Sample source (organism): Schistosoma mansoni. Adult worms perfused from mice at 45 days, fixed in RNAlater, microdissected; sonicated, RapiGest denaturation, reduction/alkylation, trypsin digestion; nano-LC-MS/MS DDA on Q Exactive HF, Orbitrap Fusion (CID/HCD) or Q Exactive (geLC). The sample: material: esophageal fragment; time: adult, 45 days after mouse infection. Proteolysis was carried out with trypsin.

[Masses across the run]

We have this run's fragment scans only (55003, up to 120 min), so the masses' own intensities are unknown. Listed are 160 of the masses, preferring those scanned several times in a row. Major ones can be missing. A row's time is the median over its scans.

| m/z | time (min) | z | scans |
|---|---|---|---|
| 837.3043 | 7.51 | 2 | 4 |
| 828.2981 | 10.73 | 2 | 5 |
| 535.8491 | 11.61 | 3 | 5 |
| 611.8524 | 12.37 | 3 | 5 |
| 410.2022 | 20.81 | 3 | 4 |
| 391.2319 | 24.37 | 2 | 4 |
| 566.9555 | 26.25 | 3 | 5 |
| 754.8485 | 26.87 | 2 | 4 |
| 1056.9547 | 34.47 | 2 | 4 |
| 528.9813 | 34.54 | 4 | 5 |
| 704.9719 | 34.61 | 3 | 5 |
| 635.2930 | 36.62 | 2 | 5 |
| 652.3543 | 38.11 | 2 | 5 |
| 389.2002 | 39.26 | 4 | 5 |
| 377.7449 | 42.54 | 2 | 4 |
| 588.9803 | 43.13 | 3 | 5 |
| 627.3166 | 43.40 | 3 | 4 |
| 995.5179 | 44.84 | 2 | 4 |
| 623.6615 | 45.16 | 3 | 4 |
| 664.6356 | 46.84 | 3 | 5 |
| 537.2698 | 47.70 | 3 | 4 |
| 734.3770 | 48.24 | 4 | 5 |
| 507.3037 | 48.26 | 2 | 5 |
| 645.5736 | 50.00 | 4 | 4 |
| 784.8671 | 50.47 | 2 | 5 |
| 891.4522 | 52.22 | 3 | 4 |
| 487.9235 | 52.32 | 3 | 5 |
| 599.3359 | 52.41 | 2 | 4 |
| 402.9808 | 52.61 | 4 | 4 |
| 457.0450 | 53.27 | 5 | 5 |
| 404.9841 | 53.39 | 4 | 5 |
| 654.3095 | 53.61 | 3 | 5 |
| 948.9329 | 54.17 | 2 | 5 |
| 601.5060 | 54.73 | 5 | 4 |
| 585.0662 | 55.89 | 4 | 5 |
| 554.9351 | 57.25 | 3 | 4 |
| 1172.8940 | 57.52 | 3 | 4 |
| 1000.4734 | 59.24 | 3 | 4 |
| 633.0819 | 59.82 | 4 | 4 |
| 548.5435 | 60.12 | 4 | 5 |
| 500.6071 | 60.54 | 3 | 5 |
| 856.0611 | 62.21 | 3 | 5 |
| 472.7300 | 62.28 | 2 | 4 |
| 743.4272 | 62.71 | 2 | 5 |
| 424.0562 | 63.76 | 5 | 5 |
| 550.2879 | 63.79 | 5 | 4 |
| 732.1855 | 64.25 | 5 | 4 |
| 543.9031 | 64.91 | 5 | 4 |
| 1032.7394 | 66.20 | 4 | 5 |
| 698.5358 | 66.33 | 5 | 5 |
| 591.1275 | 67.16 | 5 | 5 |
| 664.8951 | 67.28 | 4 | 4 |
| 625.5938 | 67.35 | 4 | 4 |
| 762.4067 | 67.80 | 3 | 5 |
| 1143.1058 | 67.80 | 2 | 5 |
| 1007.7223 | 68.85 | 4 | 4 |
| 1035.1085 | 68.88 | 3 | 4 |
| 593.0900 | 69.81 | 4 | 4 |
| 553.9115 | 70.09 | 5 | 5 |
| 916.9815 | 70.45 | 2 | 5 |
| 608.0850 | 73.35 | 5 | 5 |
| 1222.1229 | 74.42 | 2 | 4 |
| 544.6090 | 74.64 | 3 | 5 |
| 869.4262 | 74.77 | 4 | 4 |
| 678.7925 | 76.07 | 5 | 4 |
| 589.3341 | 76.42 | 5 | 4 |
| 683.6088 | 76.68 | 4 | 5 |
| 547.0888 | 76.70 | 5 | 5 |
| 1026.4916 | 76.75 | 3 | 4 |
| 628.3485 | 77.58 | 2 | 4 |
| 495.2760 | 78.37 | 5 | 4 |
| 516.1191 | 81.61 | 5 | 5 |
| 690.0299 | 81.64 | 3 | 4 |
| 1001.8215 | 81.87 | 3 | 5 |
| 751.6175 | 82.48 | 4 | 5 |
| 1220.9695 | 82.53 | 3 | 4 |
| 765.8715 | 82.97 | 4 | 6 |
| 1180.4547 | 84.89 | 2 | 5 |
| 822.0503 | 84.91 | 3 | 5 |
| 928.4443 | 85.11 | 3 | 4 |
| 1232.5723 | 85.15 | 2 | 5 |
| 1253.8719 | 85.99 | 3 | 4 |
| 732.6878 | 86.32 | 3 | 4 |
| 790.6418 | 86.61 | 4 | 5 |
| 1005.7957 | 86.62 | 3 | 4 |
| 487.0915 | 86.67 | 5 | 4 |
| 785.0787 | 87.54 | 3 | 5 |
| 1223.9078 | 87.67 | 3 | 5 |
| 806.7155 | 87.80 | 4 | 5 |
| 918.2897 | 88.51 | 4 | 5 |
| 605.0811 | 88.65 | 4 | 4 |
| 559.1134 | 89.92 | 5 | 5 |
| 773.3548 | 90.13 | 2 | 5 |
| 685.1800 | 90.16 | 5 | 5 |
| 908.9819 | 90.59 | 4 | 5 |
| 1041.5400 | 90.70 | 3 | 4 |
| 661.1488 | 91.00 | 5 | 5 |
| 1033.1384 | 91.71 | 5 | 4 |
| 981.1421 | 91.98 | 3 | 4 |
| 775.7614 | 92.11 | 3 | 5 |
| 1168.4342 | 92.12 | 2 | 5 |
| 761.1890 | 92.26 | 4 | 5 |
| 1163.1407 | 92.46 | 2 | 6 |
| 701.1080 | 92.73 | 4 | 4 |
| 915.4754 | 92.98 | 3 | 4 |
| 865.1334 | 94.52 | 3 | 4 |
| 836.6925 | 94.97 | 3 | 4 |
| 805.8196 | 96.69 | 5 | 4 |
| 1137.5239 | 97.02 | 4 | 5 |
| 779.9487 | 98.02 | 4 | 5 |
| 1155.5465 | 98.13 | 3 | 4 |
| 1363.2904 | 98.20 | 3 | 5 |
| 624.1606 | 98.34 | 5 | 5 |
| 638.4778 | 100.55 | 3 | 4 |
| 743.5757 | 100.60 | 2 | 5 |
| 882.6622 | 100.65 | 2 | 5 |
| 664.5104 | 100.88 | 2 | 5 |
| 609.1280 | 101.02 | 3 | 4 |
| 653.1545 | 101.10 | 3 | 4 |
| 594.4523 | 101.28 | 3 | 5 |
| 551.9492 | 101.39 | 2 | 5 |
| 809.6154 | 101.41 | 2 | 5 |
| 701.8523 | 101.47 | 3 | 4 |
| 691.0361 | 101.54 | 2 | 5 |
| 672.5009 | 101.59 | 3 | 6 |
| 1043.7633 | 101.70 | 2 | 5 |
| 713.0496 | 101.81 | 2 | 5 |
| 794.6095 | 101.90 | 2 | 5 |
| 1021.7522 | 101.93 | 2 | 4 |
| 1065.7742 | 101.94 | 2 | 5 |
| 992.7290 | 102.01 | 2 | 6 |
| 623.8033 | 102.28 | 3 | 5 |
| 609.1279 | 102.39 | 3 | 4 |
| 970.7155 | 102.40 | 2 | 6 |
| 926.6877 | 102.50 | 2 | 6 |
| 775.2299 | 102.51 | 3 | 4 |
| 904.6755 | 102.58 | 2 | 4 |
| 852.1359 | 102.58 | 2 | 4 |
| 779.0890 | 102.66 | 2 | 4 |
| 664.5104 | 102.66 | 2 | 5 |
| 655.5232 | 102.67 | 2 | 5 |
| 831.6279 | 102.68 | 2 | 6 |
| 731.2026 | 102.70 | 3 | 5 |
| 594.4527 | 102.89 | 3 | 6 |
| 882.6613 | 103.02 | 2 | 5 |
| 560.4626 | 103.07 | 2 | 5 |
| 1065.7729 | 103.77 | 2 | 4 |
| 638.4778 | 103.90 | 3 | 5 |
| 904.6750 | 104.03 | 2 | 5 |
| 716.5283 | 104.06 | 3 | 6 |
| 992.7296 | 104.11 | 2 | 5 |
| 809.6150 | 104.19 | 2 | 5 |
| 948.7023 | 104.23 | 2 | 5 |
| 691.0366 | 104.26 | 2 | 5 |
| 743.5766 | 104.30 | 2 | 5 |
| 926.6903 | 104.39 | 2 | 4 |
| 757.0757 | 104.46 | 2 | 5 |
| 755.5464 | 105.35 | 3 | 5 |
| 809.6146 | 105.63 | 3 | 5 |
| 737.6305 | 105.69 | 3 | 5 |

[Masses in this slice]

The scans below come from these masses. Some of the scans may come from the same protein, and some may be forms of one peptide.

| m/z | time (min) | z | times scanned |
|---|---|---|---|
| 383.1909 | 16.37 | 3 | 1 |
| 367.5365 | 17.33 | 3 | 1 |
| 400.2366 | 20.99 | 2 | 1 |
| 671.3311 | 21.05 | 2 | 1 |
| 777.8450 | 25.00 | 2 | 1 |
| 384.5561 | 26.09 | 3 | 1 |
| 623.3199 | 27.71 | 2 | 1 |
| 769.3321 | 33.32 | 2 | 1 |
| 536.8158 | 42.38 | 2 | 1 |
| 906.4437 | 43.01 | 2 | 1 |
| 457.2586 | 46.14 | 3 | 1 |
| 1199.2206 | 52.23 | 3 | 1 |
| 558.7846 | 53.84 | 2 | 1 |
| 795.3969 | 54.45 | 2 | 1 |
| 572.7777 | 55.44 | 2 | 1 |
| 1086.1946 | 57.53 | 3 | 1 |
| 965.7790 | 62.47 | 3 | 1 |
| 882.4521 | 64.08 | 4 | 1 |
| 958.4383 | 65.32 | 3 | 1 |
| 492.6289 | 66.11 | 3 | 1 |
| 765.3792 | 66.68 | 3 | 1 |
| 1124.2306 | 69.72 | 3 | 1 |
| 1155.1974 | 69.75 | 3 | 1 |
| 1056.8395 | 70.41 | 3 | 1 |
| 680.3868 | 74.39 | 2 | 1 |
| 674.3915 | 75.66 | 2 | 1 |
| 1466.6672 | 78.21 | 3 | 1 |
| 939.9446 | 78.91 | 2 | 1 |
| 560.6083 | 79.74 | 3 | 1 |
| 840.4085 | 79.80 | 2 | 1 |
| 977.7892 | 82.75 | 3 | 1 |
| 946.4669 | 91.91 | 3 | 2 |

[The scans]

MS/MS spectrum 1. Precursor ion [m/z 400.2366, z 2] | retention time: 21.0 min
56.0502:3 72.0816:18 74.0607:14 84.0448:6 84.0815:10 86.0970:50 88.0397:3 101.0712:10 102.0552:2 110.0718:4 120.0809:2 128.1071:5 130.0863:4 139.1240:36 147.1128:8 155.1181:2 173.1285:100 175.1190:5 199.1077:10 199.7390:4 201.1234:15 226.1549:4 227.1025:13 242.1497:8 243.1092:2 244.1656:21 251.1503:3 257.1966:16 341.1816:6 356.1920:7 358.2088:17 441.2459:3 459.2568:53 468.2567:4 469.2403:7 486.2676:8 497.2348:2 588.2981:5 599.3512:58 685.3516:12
Matched peaks: a2 173.1285 | y5 599.3512 | L/I immonium 86.0970 | y2 244.1656 | V immonium 72.0816 | y3 358.2088 | b2 201.1234 | a1 74.0607 | K-NH3 immonium 84.0815 | Q immonium 101.0712 | y4 486.2676 | int. LQ 242.1497 | y1 147.1128 | y4-NH3 469.2403 | int. LQN 356.1920 | y3-NH3 341.1816 | Q-NH3 immonium 84.0448 | y4-H2O 468.2567 | y1-NH3 130.0863 | y2-H2O 226.1549 | int. QN 243.1092
Candidates:
#1 TVLQNPK [0.99]
Source protein: Phosphatidylinositol transfer protein (A0A3Q0KMP2)

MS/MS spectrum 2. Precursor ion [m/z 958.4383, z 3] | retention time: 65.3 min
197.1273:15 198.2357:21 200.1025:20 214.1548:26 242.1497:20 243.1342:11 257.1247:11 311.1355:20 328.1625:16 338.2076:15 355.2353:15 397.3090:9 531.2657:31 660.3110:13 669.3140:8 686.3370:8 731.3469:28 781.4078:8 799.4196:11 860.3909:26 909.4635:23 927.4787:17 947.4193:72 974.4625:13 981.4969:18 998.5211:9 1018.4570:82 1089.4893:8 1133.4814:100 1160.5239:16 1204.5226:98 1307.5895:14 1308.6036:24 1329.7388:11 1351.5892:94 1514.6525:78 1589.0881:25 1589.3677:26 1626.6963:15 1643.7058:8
Matched peaks: y9 1204.5226 | y22^2+ 1307.5895
Candidates:
#1 VC(cam)GDRAVNHNFGQLTC(cam)ESC(cam)KAFFR [0.20]
#2 (pyro)-QSVVGSVTSTDIDENAVEMM(ox)LAMGFSR [0.15]
#3 (pyro)-QSVVGSVTSTDIDENAVEM(ox)MLAMGFSR [0.10]

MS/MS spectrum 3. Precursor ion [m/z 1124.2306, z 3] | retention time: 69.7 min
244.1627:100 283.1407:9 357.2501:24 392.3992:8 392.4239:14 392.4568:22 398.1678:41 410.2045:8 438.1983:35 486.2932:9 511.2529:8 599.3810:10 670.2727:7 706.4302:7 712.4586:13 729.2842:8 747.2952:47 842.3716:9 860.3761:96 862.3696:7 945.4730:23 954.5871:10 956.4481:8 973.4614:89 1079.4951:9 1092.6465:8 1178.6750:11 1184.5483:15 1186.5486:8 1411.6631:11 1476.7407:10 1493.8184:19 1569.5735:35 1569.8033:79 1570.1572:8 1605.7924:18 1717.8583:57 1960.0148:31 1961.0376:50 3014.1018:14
Matched peaks: y2 244.1627 | b8 860.3761 | b9 973.4614 | y18 1961.0376 | int. PQGD 398.1678 | int. PNPE 438.1983 | y3 357.2501 | a9 945.4730 | y13 1493.8184 | b11 1184.5483 | y6 712.4586 | y10 1178.6750 | y8 954.5871 | y5 599.3810 | int. PQG 283.1407 | b8-H2O 842.3716 | y4 486.2932 | b9-NH3 956.4481 | b5 511.2529
Candidates:
#1 LPQGDSFDIPNPEPGQGQSDISHLEILELPK [0.90]
Source protein: Ubiquitin carboxyl-terminal hydrolase (G4LXM5)

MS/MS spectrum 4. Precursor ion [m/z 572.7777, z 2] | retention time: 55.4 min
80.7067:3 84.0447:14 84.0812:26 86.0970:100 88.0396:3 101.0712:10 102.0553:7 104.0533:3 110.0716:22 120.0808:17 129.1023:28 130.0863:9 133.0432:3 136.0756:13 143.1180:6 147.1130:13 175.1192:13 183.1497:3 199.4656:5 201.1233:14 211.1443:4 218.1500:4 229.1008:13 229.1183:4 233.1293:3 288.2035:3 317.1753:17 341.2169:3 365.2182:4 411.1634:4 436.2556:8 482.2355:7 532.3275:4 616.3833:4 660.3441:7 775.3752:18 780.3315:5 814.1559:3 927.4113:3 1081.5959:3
Matched peaks: L/I immonium 86.0970 | y1-H2O 129.1023 | K-NH3 immonium 84.0812 | H immonium 110.0716 | y7 775.3752 | F immonium 120.0808 | y2-NH3 201.1233 | a2 229.1008 | y1 147.1130 | y1-NH3 130.0863 | y4 436.2556 | y6 660.3441 | b7 780.3315 | int. LD 229.1183 | int. DSHA 411.1634 | y3 365.2182 | y2 218.1500 | b8 927.4113 | D immonium 88.0396
Candidates:
#1 C(pyrocam)LLDSHAFAK [0.70]
Source protein: Putative brefeldin A-inhibited guanine nucleotide-exchange protein (A0A3Q0KMF2), if the peptide is right

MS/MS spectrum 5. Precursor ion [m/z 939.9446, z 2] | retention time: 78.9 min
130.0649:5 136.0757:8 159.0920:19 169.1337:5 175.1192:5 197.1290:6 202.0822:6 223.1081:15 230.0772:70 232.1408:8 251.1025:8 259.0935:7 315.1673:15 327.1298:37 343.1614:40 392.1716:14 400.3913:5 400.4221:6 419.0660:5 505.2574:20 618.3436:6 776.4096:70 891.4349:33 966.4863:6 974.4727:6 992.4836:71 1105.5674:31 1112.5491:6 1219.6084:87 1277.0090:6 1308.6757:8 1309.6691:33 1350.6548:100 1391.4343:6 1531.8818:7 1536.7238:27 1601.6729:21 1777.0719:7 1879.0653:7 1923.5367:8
Matched peaks: y12 1350.6548 | y11 1219.6084 | y9 992.4836 | y7 776.4096 | b2 230.0772 | b3 343.1614 | y8 891.4349 | y10 1105.5674 | y13 1536.7238 | y4 505.2574 | W immonium 159.0920 | a3 315.1673 | y3 392.1716 | y2 232.1408 | a2 202.0822 | y5 618.3436 | y9-H2O 974.4727 | y1 175.1192
Candidates:
#1 DNLWMNLTDGTILC(cam)GR [0.99]
Source protein: Ubiquitin carboxyl-terminal hydrolase (G4LXM5)

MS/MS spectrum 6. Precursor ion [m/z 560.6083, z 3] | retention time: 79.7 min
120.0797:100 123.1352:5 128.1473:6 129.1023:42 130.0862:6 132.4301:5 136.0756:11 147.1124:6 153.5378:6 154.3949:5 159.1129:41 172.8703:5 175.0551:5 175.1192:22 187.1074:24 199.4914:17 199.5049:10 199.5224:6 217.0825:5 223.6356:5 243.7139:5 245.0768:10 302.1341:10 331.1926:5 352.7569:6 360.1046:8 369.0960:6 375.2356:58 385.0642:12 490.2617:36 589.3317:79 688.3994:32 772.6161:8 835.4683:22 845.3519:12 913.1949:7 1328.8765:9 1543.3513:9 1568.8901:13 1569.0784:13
Matched peaks: F immonium 120.0797 | y5 589.3317 | y3 375.2356 | a2 159.1129 | y4 490.2617 | y6 688.3994 | b2 187.1074 | y1 175.1192 | y7 835.4683 | b8 845.3519 | int. DE 245.0768 | b3 302.1341 | int. DED 360.1046 | int. DE-CO 217.0825
Candidates:
#1 SVDEDVAEFVVDSLR [0.99]
Source protein: Putative brefeldin A-inhibited guanine nucleotide-exchange protein (A0A3Q0KMF2)

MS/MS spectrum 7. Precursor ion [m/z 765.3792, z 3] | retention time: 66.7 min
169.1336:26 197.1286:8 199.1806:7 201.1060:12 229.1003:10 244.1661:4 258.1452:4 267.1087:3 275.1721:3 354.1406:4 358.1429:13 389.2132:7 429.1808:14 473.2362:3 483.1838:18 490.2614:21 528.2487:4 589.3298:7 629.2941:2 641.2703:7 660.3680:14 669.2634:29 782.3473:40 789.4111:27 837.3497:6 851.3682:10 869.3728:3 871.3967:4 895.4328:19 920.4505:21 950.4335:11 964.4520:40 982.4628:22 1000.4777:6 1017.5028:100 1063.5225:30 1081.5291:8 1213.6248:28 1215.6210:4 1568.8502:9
Matched peaks: y9 1017.5028 | b6 782.3473 | b8-H2O 964.4520 | b9-H2O 1063.5225 | b5 669.2634 | y11 1213.6248 | y7 789.4111 | int. VP-CO 169.1336 | b8 982.4628 | y4 490.2614 | y8 920.4505 | b7 895.4328 | b4 483.1838 | int. PMEA 429.1808 | y6 660.3680 | int. PME 358.1429 | int. PM-CO 201.1060 | int. PM 229.1003 | b9 1081.5291 | int. VP 197.1286 | y5 589.3298 | y3 389.2132 | a5 641.2703 | y9-NH3 1000.4777 | int. PMEAV 528.2487 | b3 354.1406 | y2-NH3 258.1452 | y4-NH3 473.2362 | int. HE 267.1087 | y2 275.1721 | int. PMEAVT 629.2941
Candidates:
#1 TDHEWILSVPVPMEAVTNQK [0.90]
Source protein: Ubiquitin carboxyl-terminal hydrolase (G4LXM5)

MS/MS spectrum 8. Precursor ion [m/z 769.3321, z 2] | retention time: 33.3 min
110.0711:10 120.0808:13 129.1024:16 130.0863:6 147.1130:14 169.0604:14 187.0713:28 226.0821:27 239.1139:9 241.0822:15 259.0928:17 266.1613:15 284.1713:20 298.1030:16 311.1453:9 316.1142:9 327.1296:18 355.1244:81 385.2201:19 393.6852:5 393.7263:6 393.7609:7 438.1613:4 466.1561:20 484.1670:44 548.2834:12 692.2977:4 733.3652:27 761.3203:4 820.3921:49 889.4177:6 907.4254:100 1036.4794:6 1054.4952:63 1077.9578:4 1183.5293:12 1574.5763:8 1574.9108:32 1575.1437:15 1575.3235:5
Matched peaks: y8 907.4254 | b4 355.1244 | y9 1054.4952 | y7 820.3921 | b5 484.1670 | int. GE 187.0713 | y6 733.3652 | b3 226.0821 | b5-H2O 466.1561 | y2 284.1713 | y3 385.2201 | a4 327.1296 | int. EE 259.0928 | int. GEE-H2O 298.1030 | y1-H2O 129.1024 | int. EE-H2O 241.0822 | y2-H2O 266.1613 | b2 169.0604 | y1 147.1130 | F immonium 120.0808 | y4 548.2834 | y10 1183.5293 | H immonium 110.0711 | int. GEE 316.1142 | int. TH 239.1139 | y8-H2O 889.4177 | y1-NH3 130.0863 | y9-H2O 1036.4794
Candidates:
#1 AN(-nh3)GEEFSSGQYTHK [0.75]
Source protein: Phosphatidylinositol transfer protein (A0A3Q0KMP2), if the peptide is right

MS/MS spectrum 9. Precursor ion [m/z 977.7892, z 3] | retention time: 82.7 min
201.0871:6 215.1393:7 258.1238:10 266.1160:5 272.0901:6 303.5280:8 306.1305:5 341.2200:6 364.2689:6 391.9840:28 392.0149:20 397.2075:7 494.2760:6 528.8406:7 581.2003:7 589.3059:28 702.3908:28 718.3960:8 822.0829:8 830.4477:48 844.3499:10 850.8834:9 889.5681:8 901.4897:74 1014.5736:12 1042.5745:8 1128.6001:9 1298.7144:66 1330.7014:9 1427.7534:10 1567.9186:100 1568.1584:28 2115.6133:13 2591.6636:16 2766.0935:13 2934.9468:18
Matched peaks: y8 901.4897 | y7 830.4477 | y5 589.3059 | y6 702.3908 | y9 1014.5736 | b7 844.3499 | b2 258.1238 | y12 1330.7014 | y10 1128.6001
Candidates:
#1 AWEDDNIC(cam)FISSYAMNLAQINNSVR [0.90]
Source protein: Ubiquitin carboxyl-terminal hydrolase (G4LXM5)

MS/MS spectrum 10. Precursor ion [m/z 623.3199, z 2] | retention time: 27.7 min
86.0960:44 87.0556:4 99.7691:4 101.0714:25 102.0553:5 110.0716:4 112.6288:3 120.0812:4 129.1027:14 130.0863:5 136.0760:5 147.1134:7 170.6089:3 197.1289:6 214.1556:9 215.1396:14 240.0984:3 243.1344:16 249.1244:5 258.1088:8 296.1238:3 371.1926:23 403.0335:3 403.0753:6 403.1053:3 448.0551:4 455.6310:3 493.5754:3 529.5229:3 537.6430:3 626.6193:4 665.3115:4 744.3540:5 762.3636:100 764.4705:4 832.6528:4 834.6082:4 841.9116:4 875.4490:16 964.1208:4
Matched peaks: y7 762.3636 | L/I immonium 86.0960 | Q immonium 101.0714 | b3 371.1926 | b2 243.1344 | y8 875.4490 | a2 215.1396 | y1-H2O 129.1027 | int. EQ 258.1088 | y1 147.1134 | E immonium 102.0553 | y7-H2O 744.3540 | y1-NH3 130.0863 | N immonium 87.0556 | y6 665.3115 | int. EQ-H2O 240.0984
Candidates:
#1 IEQLPSENSTK [0.99]
Source protein: Putative brefeldin A-inhibited guanine nucleotide-exchange protein (A0A3Q0KMF2)

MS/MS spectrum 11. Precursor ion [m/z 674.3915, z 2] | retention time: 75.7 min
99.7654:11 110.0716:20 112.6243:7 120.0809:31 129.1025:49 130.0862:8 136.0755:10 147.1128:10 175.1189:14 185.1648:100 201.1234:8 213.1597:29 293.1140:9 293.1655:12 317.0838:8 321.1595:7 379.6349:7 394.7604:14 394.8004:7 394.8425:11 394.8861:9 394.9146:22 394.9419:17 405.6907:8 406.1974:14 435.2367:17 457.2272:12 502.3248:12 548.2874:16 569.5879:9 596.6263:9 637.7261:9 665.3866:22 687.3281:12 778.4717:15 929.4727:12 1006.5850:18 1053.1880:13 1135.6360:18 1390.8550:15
Matched peaks: a2 185.1648 | y1-H2O 129.1025 | b2 213.1597 | y5 665.3866 | y8 1006.5850 | y9 1135.6360 | y6 778.4717 | int. LYE 406.1974 | y4 502.3248 | b4 457.2272 | y1 147.1128 | Y immonium 136.0755 | y1-NH3 130.0862
Candidates:
#1 IVEDILYEIIK [0.99]
Source protein: Putative brefeldin A-inhibited guanine nucleotide-exchange protein (A0A3Q0KMF2)

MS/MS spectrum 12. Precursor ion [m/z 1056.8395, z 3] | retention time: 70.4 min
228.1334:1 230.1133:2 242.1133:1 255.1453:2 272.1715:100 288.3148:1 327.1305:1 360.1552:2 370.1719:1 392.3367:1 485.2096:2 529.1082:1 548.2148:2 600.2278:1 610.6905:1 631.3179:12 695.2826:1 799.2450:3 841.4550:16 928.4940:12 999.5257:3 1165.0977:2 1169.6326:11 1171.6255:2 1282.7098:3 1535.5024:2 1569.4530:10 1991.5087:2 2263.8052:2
Matched peaks: y2 272.1715 | y7 841.4550 | y8 928.4940 | y5 631.3179 | y11 1169.6326 | y9 999.5257 | y12 1282.7098 | y2-NH3 255.1453 | int. TQ 230.1133 | int. PFD 360.1552 | b5 548.2148 | b6 695.2826 | int. NL 228.1334 | b4-H2O 370.1719 | b3-H2O 242.1133
Candidates:
#1 ASTQC(cam)FYETNLNNTNQLIGASPLPFDPR [0.90]
Source protein: Putative brefeldin A-inhibited guanine nucleotide-exchange protein (A0A3Q0KMF2)

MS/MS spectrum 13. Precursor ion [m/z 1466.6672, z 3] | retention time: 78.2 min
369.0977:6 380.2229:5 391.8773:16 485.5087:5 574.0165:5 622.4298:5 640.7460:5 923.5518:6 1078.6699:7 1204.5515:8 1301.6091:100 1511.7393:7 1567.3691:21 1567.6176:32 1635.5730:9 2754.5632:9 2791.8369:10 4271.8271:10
Matched peaks: y11 1301.6091 | y10 1204.5515 | y13 1511.7393
Candidates:
#1 FTQNSSVENATNWLMEHLDDPDLNDPLPPPSDYQQQNK [0.60]
Source protein: Ubiquitin carboxyl-terminal hydrolase (G4LXM5), if the peptide is right

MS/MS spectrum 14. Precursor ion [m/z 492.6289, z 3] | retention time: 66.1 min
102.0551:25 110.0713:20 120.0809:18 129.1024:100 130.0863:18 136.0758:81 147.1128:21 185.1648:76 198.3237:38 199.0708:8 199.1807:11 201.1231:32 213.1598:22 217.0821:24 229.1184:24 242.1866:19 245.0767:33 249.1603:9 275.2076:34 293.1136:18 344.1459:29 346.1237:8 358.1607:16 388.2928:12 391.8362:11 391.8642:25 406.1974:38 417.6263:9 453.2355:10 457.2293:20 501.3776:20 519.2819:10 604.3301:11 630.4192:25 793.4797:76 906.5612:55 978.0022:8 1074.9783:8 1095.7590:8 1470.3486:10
Against scan 11, this peptide measures about 128.10 Da heavier. Recurring here: scan 11's b2, b4 and y1. Shifted by that mass: that scan's y4 to 630.4192 (y5 here), y5 to 793.4797 (y6 here), y6 to 906.5612 (y7 here).
Matched peaks: y1-H2O 129.1024 | Y immonium 136.0758 | y6 793.4797 | a2 185.1648 | y7 906.5612 | int. LYE 406.1974 | y2 275.2076 | int. ED 245.0767 | int. VE-CO 201.1231 | int. VED 344.1459 | y5 630.4192 | E immonium 102.0551 | int. VE 229.1184 | int. ED-CO 217.0821 | b2 213.1598 | y1 147.1128 | y4 501.3776 | b4 457.2293 | int. IK 242.1866 | int. YE 293.1136 | y1-NH3 130.0863 | int. EDI 358.1607 | y3 388.2928 | int. ILYE 519.2819
Candidates:
#1 IVEDILYEIIKK [0.99]
Source protein: Putative brefeldin A-inhibited guanine nucleotide-exchange protein (A0A3Q0KMF2)

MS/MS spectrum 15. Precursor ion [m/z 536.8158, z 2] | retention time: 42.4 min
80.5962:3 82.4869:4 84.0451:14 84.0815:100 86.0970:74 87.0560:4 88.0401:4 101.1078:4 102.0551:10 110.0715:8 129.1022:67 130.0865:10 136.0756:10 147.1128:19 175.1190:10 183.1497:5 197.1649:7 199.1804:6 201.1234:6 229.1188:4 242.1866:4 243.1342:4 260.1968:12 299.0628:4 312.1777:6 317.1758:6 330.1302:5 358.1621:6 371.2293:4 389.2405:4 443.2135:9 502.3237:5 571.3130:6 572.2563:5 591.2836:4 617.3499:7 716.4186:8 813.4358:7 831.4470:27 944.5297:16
Matched peaks: K-NH3 immonium 84.0815 | L/I immonium 86.0970 | y1-H2O 129.1022 | y7 831.4470 | y1 147.1128 | y8 944.5297 | E-H2O immonium 84.0451 | y2 260.1968 | y1-NH3 130.0865 | E immonium 102.0551 | int. LDVD 443.2135 | y6 716.4186 | y5 617.3499 | b7 813.4358 | int. DIE 358.1621 | b5 571.3130 | y4 502.3237 | int. DVD 330.1302 | a1 101.1078 | D immonium 88.0401 | y3-H2O 371.2293 | y3 389.2405 | b2 242.1866
Candidates:
#1 KLDVDIELK [0.99]
Source protein: Ubiquitin carboxyl-terminal hydrolase (G4LXM5)

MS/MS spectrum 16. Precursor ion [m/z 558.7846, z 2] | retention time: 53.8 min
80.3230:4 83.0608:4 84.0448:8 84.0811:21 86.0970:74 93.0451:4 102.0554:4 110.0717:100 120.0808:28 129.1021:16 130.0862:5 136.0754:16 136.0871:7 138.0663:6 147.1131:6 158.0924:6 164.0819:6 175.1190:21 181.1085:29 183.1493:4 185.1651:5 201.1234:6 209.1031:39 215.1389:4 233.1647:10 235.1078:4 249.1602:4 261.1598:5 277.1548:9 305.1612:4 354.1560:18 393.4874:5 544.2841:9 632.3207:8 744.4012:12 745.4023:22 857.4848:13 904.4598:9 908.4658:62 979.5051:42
Matched peaks: H immonium 110.0717 | L/I immonium 86.0970 | y6 908.4658 | y7 979.5051 | b2 209.1031 | a2 181.1085 | F immonium 120.0808 | y5 745.4023 | y1 175.1190 | b3-H2O 354.1560 | Y immonium 136.0754 | int. YL 277.1548 | y4 632.3207 | y1-NH3 158.0924 | int. AY 235.1078 | int. YL-CO 249.1602 | y2-NH3 305.1612
Candidates:
#1 HAYLYFFR [0.99]
Source protein: Ubiquitin carboxyl-terminal hydrolase (G4LXM5)

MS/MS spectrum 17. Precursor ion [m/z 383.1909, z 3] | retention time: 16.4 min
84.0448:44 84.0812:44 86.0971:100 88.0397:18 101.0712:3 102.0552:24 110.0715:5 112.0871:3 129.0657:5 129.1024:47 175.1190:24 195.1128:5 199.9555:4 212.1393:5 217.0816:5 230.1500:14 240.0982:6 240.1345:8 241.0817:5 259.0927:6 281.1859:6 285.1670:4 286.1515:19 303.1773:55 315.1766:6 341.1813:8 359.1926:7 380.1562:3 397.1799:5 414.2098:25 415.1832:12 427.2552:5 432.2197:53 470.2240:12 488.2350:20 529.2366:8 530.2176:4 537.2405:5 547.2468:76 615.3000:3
Matched peaks: L/I immonium 86.0971 | y4 547.2468 | y2 303.1773 | y3 432.2197 | K-NH3 immonium 84.0812 | E-H2O immonium 84.0448 | y3-H2O 414.2098 | E immonium 102.0552 | y1 175.1190 | b4 488.2350 | y2-NH3 286.1515 | D immonium 88.0397 | b2 230.1500 | b4-H2O 470.2240 | y4-H2O 529.2366 | b3-H2O 341.1813 | b3 359.1926 | int. EE 259.0927 | b2-H2O 212.1393 | int. EE-H2O 241.0817 | y4-NH3 530.2176 | y2-H2O 285.1670 | R-NH3 immonium 112.0871 | Q immonium 101.0712
Candidates:
#1 TKEELDEQR [0.99]
Source protein: Phosphatidylinositol transfer protein (A0A3Q0KMP2)

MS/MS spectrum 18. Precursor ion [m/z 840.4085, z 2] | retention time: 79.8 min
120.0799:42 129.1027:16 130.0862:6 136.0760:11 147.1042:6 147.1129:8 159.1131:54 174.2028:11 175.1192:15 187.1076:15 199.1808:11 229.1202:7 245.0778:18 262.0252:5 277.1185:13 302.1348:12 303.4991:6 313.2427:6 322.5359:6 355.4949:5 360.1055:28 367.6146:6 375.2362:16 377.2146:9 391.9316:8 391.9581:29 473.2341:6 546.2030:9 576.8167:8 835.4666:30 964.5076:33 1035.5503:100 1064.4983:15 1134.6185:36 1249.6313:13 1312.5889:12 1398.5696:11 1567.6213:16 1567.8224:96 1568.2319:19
Same neutral mass as scan 6, at another charge and at about the same time. Recurring here: that scan's b2, b3, y1, y3 and y7.
Matched peaks: y9 1035.5503 | a2 159.1131 | F immonium 120.0799 | y10 1134.6185 | y8 964.5076 | y7 835.4666 | int. DED 360.1055 | int. DE 245.0778 | y3 375.2362 | y1 175.1192 | b2 187.1076 | y11 1249.6313 | int. EF 277.1185 | b3 302.1348 | b5 546.2030 | y4-NH3 473.2341
Candidates:
#1 SVDEDVAEFVVDSLR [0.99]
Source protein: Putative brefeldin A-inhibited guanine nucleotide-exchange protein (A0A3Q0KMF2)

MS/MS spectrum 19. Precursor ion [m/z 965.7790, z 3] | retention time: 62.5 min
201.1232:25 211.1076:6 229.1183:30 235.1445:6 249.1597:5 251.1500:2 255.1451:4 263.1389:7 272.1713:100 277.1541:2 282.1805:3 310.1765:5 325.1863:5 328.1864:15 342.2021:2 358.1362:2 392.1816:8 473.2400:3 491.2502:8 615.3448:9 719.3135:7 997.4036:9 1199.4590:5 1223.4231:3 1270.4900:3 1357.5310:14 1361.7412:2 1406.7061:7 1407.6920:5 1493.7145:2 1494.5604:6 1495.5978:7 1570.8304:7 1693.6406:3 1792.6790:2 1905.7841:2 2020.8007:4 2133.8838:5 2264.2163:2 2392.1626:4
Matched peaks: y2 272.1713 | b2 229.1183 | a2 201.1232 | b3 328.1864 | y12 1357.5310 | y8 997.4036 | b4 491.2502 | int. YID 392.1816 | int. VY 263.1389 | y6 719.3135 | int. VY-CO 235.1445 | b2-H2O 211.1076 | int. YI-CO 249.1597 | y10 1199.4590 | b3-H2O 310.1765 | y2-NH3 255.1451 | b4-H2O 473.2400 | y11 1270.4900 | int. YI 277.1541 | int. NDQ 358.1362 | int. IDI 342.2021 | int. LH 251.1500
Candidates:
#1 EVVYIDIVNDQLHSASDYDATC(cam)DPR [0.90]
Source protein: Phosphatidylinositol transfer protein (A0A3Q0KMP2)

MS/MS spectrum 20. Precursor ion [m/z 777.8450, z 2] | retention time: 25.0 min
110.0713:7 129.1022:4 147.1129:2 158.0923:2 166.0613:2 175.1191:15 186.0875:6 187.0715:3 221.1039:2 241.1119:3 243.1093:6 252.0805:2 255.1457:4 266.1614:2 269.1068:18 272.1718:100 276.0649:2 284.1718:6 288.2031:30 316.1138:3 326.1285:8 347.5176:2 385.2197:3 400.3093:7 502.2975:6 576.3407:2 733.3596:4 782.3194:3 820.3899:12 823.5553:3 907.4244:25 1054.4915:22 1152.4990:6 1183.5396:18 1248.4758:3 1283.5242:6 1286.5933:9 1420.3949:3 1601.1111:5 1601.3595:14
Matched peaks: y8 907.4244 | y9 1054.4915 | y10 1183.5396 | y7 820.3899 | H immonium 110.0713 | b3 243.1093 | y2 284.1718 | b2 186.0875 | y1-H2O 129.1022 | y6 733.3596 | int. GEE 316.1138 | y3 385.2197 | a2 158.0923 | y1 147.1129 | y2-H2O 266.1614
Candidates:
#1 ANGEEFSSGQYTHK [0.99]
Source protein: Phosphatidylinositol transfer protein (A0A3Q0KMP2)

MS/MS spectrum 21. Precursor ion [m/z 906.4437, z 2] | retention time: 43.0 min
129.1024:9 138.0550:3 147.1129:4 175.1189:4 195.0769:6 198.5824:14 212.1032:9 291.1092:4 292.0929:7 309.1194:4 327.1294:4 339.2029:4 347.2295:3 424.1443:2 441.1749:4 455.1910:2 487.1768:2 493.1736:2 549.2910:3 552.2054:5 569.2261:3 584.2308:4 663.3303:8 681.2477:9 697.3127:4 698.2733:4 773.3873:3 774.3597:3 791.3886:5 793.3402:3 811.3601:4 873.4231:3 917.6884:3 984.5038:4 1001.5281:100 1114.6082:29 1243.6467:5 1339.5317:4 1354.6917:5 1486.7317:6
Matched peaks: y9 1001.5281 | y10 1114.6082 | b6-NH3 681.2477 | b2 212.1032 | y1-H2O 129.1024 | y6 663.3303 | b2-NH3 195.0769 | y13 1486.7317 | y11 1243.6467 | y7 791.3886 | b5-NH3 552.2054 | y12-NH3 1354.6917 | y9-NH3 984.5038 | int. PLQ 339.2029 | b6 698.2733 | y1 147.1129 | int. PNDQE 584.2308 | b7 811.3601 | b3-NH3 309.1194 | int. PNDQEL 697.3127 | int. PND 327.1294 | b4 441.1749 | y7-NH3 774.3597 | y7-H2O 773.3873 | b5 569.2261 | y3 347.2295 | b7-H2O 793.3402 | y5 549.2910 | b4-NH3 424.1443 | int. NDQE 487.1768 | int. PNDQ 455.1910
Candidates:
#1 NPNDQELPLQNSDSLK [0.99]
Source protein: Putative brefeldin A-inhibited guanine nucleotide-exchange protein (A0A3Q0KMF2)

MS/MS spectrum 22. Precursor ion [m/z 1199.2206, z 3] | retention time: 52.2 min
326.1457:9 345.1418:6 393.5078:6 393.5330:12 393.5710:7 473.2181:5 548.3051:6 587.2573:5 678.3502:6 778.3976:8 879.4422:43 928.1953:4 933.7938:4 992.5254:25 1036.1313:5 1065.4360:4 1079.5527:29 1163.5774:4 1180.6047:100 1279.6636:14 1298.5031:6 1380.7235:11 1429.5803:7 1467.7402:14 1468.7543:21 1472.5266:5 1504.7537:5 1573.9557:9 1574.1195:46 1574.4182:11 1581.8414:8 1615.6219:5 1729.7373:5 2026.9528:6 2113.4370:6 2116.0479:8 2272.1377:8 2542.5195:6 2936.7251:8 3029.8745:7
Matched peaks: y11 1180.6047 | y8 879.4422 | y10 1079.5527 | y9 992.5254 | y14 iso1 1468.7543 | y12 1279.6636 | y14 1467.7402 | y13 1380.7235 | b3 326.1457 | y7 778.3976 | b12 1429.5803 | y5 548.3051 | b11-NH3 1298.5031 | int. TNE 345.1418 | b5 587.2573 | b4 473.2181 | b9 1065.4360 | y11-NH3 1163.5774
Candidates:
#1 STHFNSYNNSYNQNTNELSTVTSLTTENSSIK [0.90]
Source protein: Putative brefeldin A-inhibited guanine nucleotide-exchange protein (A0A3Q0KMF2)

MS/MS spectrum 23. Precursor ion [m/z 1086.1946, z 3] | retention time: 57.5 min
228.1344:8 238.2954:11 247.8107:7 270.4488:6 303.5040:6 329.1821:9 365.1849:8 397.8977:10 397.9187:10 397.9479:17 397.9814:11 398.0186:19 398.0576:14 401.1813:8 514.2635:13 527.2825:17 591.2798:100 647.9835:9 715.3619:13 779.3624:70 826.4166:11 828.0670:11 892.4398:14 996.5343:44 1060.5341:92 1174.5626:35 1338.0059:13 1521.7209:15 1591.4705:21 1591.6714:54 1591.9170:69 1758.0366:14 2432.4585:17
Matched peaks: y5 591.2798 | y10 1060.5341 | y7 779.3624 | y10-CH4SO 996.5343 | b12 1174.5626 | y5-CH4SO 527.2825 | y8 892.4398 | y7-CH4SO 715.3619 | b5 514.2635 | b3 329.1821 | b2 228.1344 | y3 365.1849
Candidates:
#1 INTNASSTLSNAYTNALGSTTNPALSTPEAM(ox)K [0.90]
Source protein: Putative brefeldin A-inhibited guanine nucleotide-exchange protein (A0A3Q0KMF2)

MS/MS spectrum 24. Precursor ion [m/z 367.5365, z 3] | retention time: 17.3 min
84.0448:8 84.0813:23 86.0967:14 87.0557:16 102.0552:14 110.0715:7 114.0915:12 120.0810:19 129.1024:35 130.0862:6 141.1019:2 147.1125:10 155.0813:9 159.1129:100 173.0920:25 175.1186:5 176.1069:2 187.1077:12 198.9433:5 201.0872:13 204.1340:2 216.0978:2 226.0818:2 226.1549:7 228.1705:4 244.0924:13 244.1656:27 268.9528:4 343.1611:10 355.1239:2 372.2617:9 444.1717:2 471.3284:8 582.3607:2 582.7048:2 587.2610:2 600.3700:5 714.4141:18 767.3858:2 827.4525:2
Matched peaks: a2 159.1129 | y1-H2O 129.1024 | y2 244.1656 | int. AE-CO 173.0920 | K-NH3 immonium 84.0813 | y6 714.4141 | N immonium 87.0557 | E immonium 102.0552 | int. AE 201.0872 | int. EN 244.0924 | b2 187.1077 | int. NEV 343.1611 | y1 147.1125 | y3 372.2617 | E-H2O immonium 84.0448 | y4 471.3284 | y2-H2O 226.1549 | y1-NH3 130.0862 | y5 600.3700 | int. VK 228.1705 | int. EN-H2O 226.0818 | y5-H2O 582.3607 | int. EN-CO 216.0978 | int. AENE 444.1717
Candidates:
#1 SVAENEVKPK [0.99]
Source protein: Putative mitotic checkpoint protein bub3 (A0A3Q0KF79)

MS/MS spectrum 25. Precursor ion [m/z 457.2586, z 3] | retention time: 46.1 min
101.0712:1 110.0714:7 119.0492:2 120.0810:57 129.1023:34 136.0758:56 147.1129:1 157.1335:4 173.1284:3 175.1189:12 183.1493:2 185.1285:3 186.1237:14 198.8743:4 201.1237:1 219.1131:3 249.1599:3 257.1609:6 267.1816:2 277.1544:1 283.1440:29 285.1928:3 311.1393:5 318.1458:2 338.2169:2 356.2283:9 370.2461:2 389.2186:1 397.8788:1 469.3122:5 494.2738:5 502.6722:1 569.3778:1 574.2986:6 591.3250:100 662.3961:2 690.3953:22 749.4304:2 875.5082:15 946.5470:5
Matched peaks: y5 591.3250 | F immonium 120.0810 | Y immonium 136.0758 | a2 283.1440 | y6 690.3953 | y8 875.5082 | int. GK 186.1237 | y1 175.1189 | int. AGKV 356.2283 | y2-NH3 257.1609 | y5-NH3 574.2986 | y9 946.5470 | b2 311.1393 | y4 494.2738 | int. LA-CO 157.1335 | int. YL-CO 249.1599 | int. LA 185.1285 | int. GKV 285.1928 | int. LAGK 370.2461 | int. PGY 318.1458 | int. YL 277.1544
Candidates:
#1 FYLAGKVPGYVR [0.99]
Source protein: Phosphatidylinositol transfer protein (A0A3Q0KMP2)

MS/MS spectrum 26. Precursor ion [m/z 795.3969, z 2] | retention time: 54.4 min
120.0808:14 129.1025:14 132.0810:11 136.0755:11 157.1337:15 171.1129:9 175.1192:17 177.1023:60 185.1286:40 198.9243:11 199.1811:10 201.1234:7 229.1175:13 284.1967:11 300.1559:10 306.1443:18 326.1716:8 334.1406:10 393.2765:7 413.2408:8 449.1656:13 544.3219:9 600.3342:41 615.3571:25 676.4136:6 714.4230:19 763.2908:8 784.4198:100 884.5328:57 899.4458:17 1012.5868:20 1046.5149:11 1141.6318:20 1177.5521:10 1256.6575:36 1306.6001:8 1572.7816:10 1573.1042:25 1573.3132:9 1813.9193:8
Matched peaks: y7 784.4198 | y5 600.3342 | b2 185.1286 | y8 899.4458 | a2 157.1337 | F immonium 120.0808 | y1-H2O 129.1025 | y9 1046.5149 | b3 284.1967 | y10 1177.5521 | int. AVE 300.1559 | int. PEV 326.1716 | y11 1306.6001 | b4 413.2408
Candidates:
#1 IAVEMFDPSPEVQK [0.99]
Source protein: Putative mitotic checkpoint protein bub3 (A0A3Q0KF79)

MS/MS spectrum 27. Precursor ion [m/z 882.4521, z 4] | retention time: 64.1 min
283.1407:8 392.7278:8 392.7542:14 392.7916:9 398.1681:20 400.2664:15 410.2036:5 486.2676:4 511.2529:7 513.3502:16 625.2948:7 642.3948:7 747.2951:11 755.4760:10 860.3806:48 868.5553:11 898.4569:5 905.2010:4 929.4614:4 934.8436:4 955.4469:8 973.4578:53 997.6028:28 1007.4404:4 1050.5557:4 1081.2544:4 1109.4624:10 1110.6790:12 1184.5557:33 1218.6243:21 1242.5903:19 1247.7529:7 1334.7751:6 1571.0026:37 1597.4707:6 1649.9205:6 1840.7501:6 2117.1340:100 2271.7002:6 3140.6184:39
Against scan 3, this peptide measures about 156.11 Da heavier. Shared peaks include scan 3's b5, b8, b9 and b11. Shifted by that mass: scan 3's y2 to 400.2664 (y3 here), y3 to 513.3502 (y4 here), y4 to 642.3948 (y5 here), y5 to 755.4760 (y6 here), y6 to 868.5553 (y7 here).
Matched peaks: y19 2117.1340 | b9 973.4578 | b8 860.3806 | b11 1184.5557 | y8 997.6028 | int. PQGD 398.1681 | y4 513.3502 | y3 400.2664 | y9 1110.6790 | y7 868.5553 | y6 755.4760 | int. PQG 283.1407 | b9-H2O 955.4469 | y5 642.3948 | b5 511.2529 | y10 1247.7529 | y11 1334.7751 | y14 1649.9205 | y19-NH3^2+ 1050.5557
Candidates:
#1 LPQGDSFDIPNPEPGQGQSDISHLEILELPKR [0.90]
Source protein: Ubiquitin carboxyl-terminal hydrolase (G4LXM5)

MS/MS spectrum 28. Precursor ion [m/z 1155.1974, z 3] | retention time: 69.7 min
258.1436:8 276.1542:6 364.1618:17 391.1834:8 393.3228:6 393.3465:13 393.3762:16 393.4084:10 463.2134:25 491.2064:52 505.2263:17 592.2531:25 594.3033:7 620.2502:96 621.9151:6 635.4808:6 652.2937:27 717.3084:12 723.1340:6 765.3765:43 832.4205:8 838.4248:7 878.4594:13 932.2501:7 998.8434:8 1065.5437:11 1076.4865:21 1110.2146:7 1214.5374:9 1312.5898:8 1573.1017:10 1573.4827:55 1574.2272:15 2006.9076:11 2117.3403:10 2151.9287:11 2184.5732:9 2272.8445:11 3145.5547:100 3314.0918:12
Matched peaks: b5 620.2502 | b4 491.2064 | y6 765.3765 | y5 652.2937 | a5 592.2531 | a4 463.2134 | b9 1076.4865 | int. PHE 364.1618 | y4 505.2263 | y7 878.4594 | b6 717.3084 | y2-H2O 258.1436 | y3 391.1834 | int. PPVYH 594.3033 | y2 276.1542
Candidates:
#1 C(pyrocam)IPHEPPVYHVGSPIC(cam)GGSDQEWIIFNDEK [0.35]
Source protein: Ubiquitin carboxyl-terminal hydrolase (G4LXM5), if the peptide is right

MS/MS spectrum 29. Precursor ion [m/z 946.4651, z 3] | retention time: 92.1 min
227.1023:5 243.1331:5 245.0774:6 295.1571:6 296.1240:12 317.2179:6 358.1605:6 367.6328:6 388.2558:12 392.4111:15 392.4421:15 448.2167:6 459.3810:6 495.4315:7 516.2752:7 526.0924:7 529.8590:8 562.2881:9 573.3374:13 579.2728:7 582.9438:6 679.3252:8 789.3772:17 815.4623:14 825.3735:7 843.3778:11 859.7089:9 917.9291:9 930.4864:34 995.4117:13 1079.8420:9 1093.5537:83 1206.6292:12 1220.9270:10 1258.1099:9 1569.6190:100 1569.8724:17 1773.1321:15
Matched peaks: y10 1093.5537 | y9 930.4864 | y8 815.4623 | y6 573.3374 | y11 1206.6292 | y4 388.2558 | b8 843.3778 | b8-H2O 825.3735 | y3 317.2179 | int. DEI 358.1605
Candidates:
#1 GINDSQDLPESYLAQIYDEIANAGIK [0.90]
Source protein: Putative brefeldin A-inhibited guanine nucleotide-exchange protein (A0A3Q0KMF2)

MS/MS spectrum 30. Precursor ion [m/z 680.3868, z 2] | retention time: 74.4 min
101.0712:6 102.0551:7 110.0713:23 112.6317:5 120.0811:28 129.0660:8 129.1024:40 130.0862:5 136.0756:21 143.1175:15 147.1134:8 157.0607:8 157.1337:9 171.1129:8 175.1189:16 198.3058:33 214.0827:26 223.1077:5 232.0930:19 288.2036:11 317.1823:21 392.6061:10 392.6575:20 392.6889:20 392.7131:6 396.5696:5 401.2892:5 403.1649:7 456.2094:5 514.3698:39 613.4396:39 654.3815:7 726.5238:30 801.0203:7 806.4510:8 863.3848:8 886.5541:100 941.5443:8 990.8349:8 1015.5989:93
Matched peaks: y7 886.5541 | y8 1015.5989 | y4 514.3698 | y5 613.4396 | y6 726.5238 | b3-H2O 214.0827 | b3 232.0930 | y1 175.1189 | int. GL-CO 143.1175 | y2 288.2036 | int. GL 171.1129 | b2-H2O 157.0607 | E immonium 102.0551 | int. LEC(cam) 403.1649 | y3 401.2892 | b5-H2O 456.2094
Candidates:
#1 SSGLEC(cam)LVLILR [0.99]
Source protein: Putative brefeldin A-inhibited guanine nucleotide-exchange protein (A0A3Q0KMF2)

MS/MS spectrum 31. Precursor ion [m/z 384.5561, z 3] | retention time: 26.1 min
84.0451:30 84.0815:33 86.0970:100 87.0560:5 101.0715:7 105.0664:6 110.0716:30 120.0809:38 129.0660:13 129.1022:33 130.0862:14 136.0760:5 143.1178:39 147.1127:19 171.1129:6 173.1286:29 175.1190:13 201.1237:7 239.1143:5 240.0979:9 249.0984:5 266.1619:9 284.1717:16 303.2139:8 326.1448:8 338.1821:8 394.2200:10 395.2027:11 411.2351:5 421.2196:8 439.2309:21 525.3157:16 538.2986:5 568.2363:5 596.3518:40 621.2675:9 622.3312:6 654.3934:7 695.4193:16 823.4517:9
Matched peaks: L/I immonium 86.0970 | y5 596.3518 | int. VA-CO 143.1178 | K-NH3 immonium 84.0815 | y1-H2O 129.1022 | H immonium 110.0716 | Q-NH3 immonium 84.0451 | int. SI-CO 173.1286 | b4-H2O 439.2309 | y1 147.1127 | y2 284.1717 | y4 525.3157 | y6 695.4193 | y1-NH3 130.0862 | y3-NH3 395.2027 | y3-H2O 394.2200 | b2-NH3 240.0979 | y2-H2O 266.1619 | b3-H2O 326.1448 | a1 101.0715 | int. SI 201.1237 | int. VA 171.1129 | b2-H2O 239.1143 | b5-H2O 538.2986
Candidates:
#1 QQSIVALQHK [0.99]
Source protein: Ubiquitin carboxyl-terminal hydrolase (G4LXM5)

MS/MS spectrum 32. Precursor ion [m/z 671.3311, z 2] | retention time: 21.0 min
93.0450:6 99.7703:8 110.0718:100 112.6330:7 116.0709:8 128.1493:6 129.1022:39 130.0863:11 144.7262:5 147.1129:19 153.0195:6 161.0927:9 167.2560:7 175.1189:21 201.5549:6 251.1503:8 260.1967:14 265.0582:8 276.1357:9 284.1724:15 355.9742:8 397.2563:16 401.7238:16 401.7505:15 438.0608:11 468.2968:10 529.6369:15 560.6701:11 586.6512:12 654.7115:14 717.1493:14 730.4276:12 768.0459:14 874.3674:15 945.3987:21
Matched peaks: H immonium 110.0718 | y1-H2O 129.1022 | b9 945.3987 | y1 147.1129 | y3 397.2563 | b8 874.3674 | y2 260.1967 | y6 730.4276 | y1-NH3 130.0863 | y4 468.2968 | a2 161.0927 | int. HI 251.1503
Candidates:
#1 STNDGHYVAHIK [0.90]
Source protein: Ubiquitin carboxyl-terminal hydrolase (G4LXM5)

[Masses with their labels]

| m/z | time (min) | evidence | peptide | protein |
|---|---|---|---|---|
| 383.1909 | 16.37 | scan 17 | TKEELDEQR | Phosphatidylinositol transfer protein (A0A3Q0KMP2) |
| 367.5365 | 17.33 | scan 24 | SVAENEVKPK | Putative mitotic checkpoint protein bub3 (A0A3Q0KF79) |
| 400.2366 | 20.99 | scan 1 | TVLQNPK | Phosphatidylinositol transfer protein (A0A3Q0KMP2) |
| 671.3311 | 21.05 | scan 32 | STNDGHYVAHIK | Ubiquitin carboxyl-terminal hydrolase (G4LXM5) |
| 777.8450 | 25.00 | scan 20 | ANGEEFSSGQYTHK | Phosphatidylinositol transfer protein (A0A3Q0KMP2) |
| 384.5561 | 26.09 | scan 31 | QQSIVALQHK | Ubiquitin carboxyl-terminal hydrolase (G4LXM5) |
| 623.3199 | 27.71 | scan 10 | IEQLPSENSTK | Putative brefeldin A-inhibited guanine nucleotide-exchange protein (A0A3Q0KMF2) |
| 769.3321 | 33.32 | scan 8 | AN(-nh3)GEEFSSGQYTHK (uncertain) | Phosphatidylinositol transfer protein (A0A3Q0KMP2), if the peptide is right |
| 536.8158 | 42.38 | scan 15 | KLDVDIELK | Ubiquitin carboxyl-terminal hydrolase (G4LXM5) |
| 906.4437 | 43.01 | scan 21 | NPNDQELPLQNSDSLK | Putative brefeldin A-inhibited guanine nucleotide-exchange protein (A0A3Q0KMF2) |
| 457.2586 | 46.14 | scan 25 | FYLAGKVPGYVR | Phosphatidylinositol transfer protein (A0A3Q0KMP2) |
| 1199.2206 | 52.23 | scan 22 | STHFNSYNNSYNQNTNELSTVTSLTTENSSIK | Putative brefeldin A-inhibited guanine nucleotide-exchange protein (A0A3Q0KMF2) |
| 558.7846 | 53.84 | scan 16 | HAYLYFFR | Ubiquitin carboxyl-terminal hydrolase (G4LXM5) |
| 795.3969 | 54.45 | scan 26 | IAVEMFDPSPEVQK | Putative mitotic checkpoint protein bub3 (A0A3Q0KF79) |
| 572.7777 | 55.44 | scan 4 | C(pyrocam)LLDSHAFAK (uncertain) | Putative brefeldin A-inhibited guanine nucleotide-exchange protein (A0A3Q0KMF2), if the peptide is right |
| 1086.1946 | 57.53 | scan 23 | INTNASSTLSNAYTNALGSTTNPALSTPEAM(ox)K | Putative brefeldin A-inhibited guanine nucleotide-exchange protein (A0A3Q0KMF2) |
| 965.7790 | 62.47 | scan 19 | EVVYIDIVNDQLHSASDYDATC(cam)DPR | Phosphatidylinositol transfer protein (A0A3Q0KMP2) |
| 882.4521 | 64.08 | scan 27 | LPQGDSFDIPNPEPGQGQSDISHLEILELPKR | Ubiquitin carboxyl-terminal hydrolase (G4LXM5) |
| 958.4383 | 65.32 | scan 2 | VC(cam)GDRAVNHNFGQLTC(cam)ESC(cam)KAFFR (only a guess) | - |
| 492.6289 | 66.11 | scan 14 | IVEDILYEIIKK | Putative brefeldin A-inhibited guanine nucleotide-exchange protein (A0A3Q0KMF2) |
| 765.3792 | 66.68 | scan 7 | TDHEWILSVPVPMEAVTNQK | Ubiquitin carboxyl-terminal hydrolase (G4LXM5) |
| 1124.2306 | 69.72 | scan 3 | LPQGDSFDIPNPEPGQGQSDISHLEILELPK | Ubiquitin carboxyl-terminal hydrolase (G4LXM5) |
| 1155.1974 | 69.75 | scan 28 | C(pyrocam)IPHEPPVYHVGSPIC(cam)GGSDQEWIIFNDEK (only a guess) | Ubiquitin carboxyl-terminal hydrolase (G4LXM5), if the peptide is right |
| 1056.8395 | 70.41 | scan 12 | ASTQC(cam)FYETNLNNTNQLIGASPLPFDPR | Putative brefeldin A-inhibited guanine nucleotide-exchange protein (A0A3Q0KMF2) |
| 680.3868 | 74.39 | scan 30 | SSGLEC(cam)LVLILR | Putative brefeldin A-inhibited guanine nucleotide-exchange protein (A0A3Q0KMF2) |
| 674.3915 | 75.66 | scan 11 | IVEDILYEIIK | Putative brefeldin A-inhibited guanine nucleotide-exchange protein (A0A3Q0KMF2) |
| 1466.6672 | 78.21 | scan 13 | FTQNSSVENATNWLMEHLDDPDLNDPLPPPSDYQQQNK (uncertain) | Ubiquitin carboxyl-terminal hydrolase (G4LXM5), if the peptide is right |
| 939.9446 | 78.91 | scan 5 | DNLWMNLTDGTILC(cam)GR | Ubiquitin carboxyl-terminal hydrolase (G4LXM5) |
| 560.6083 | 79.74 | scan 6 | SVDEDVAEFVVDSLR | Putative brefeldin A-inhibited guanine nucleotide-exchange protein (A0A3Q0KMF2) |
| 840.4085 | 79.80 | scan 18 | SVDEDVAEFVVDSLR | Putative brefeldin A-inhibited guanine nucleotide-exchange protein (A0A3Q0KMF2) |
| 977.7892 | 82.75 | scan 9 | AWEDDNIC(cam)FISSYAMNLAQINNSVR | Ubiquitin carboxyl-terminal hydrolase (G4LXM5) |
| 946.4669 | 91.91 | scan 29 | GINDSQDLPESYLAQIYDEIANAGIK | Putative brefeldin A-inhibited guanine nucleotide-exchange protein (A0A3Q0KMF2) |

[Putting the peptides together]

- Scans 1, 17, 19, 20 and 25: 5 peptides of Phosphatidylinositol transfer protein (A0A3Q0KMP2). These scans cover residues 60-73, 75-86, 109-115, 151-175 and 261-269 of its 281 residues. Scan 8 may belong here too.
- Scans 3, 5, 7, 9, 15, 16, 27, 31 and 32: 9 peptides of Ubiquitin carboxyl-terminal hydrolase (G4LXM5). These scans cover residues 116-147, 173-197, 212-227, 500-519, 610-618, 761-770, 842-853 and 900-907 of its 916 residues. Scans 13 and 28 may belong here too.
- Scans 6, 10, 11, 12, 14, 18, 21, 22, 23, 29 and 30: 10 peptides of Putative brefeldin A-inhibited guanine nucleotide-exchange protein (A0A3Q0KMF2). These scans cover residues 8-23, 290-300, 355-366, 664-675, 905-930, 1085-1116, 1178-1209, 1343-1357 and 1940-1967 of its 2154 residues. Scan 4 may belong here too.
- Scans 24 and 26: 2 peptides of Putative mitotic checkpoint protein bub3 (A0A3Q0KF79). These scans cover residues 220-233 and 333-342 of its 367 residues.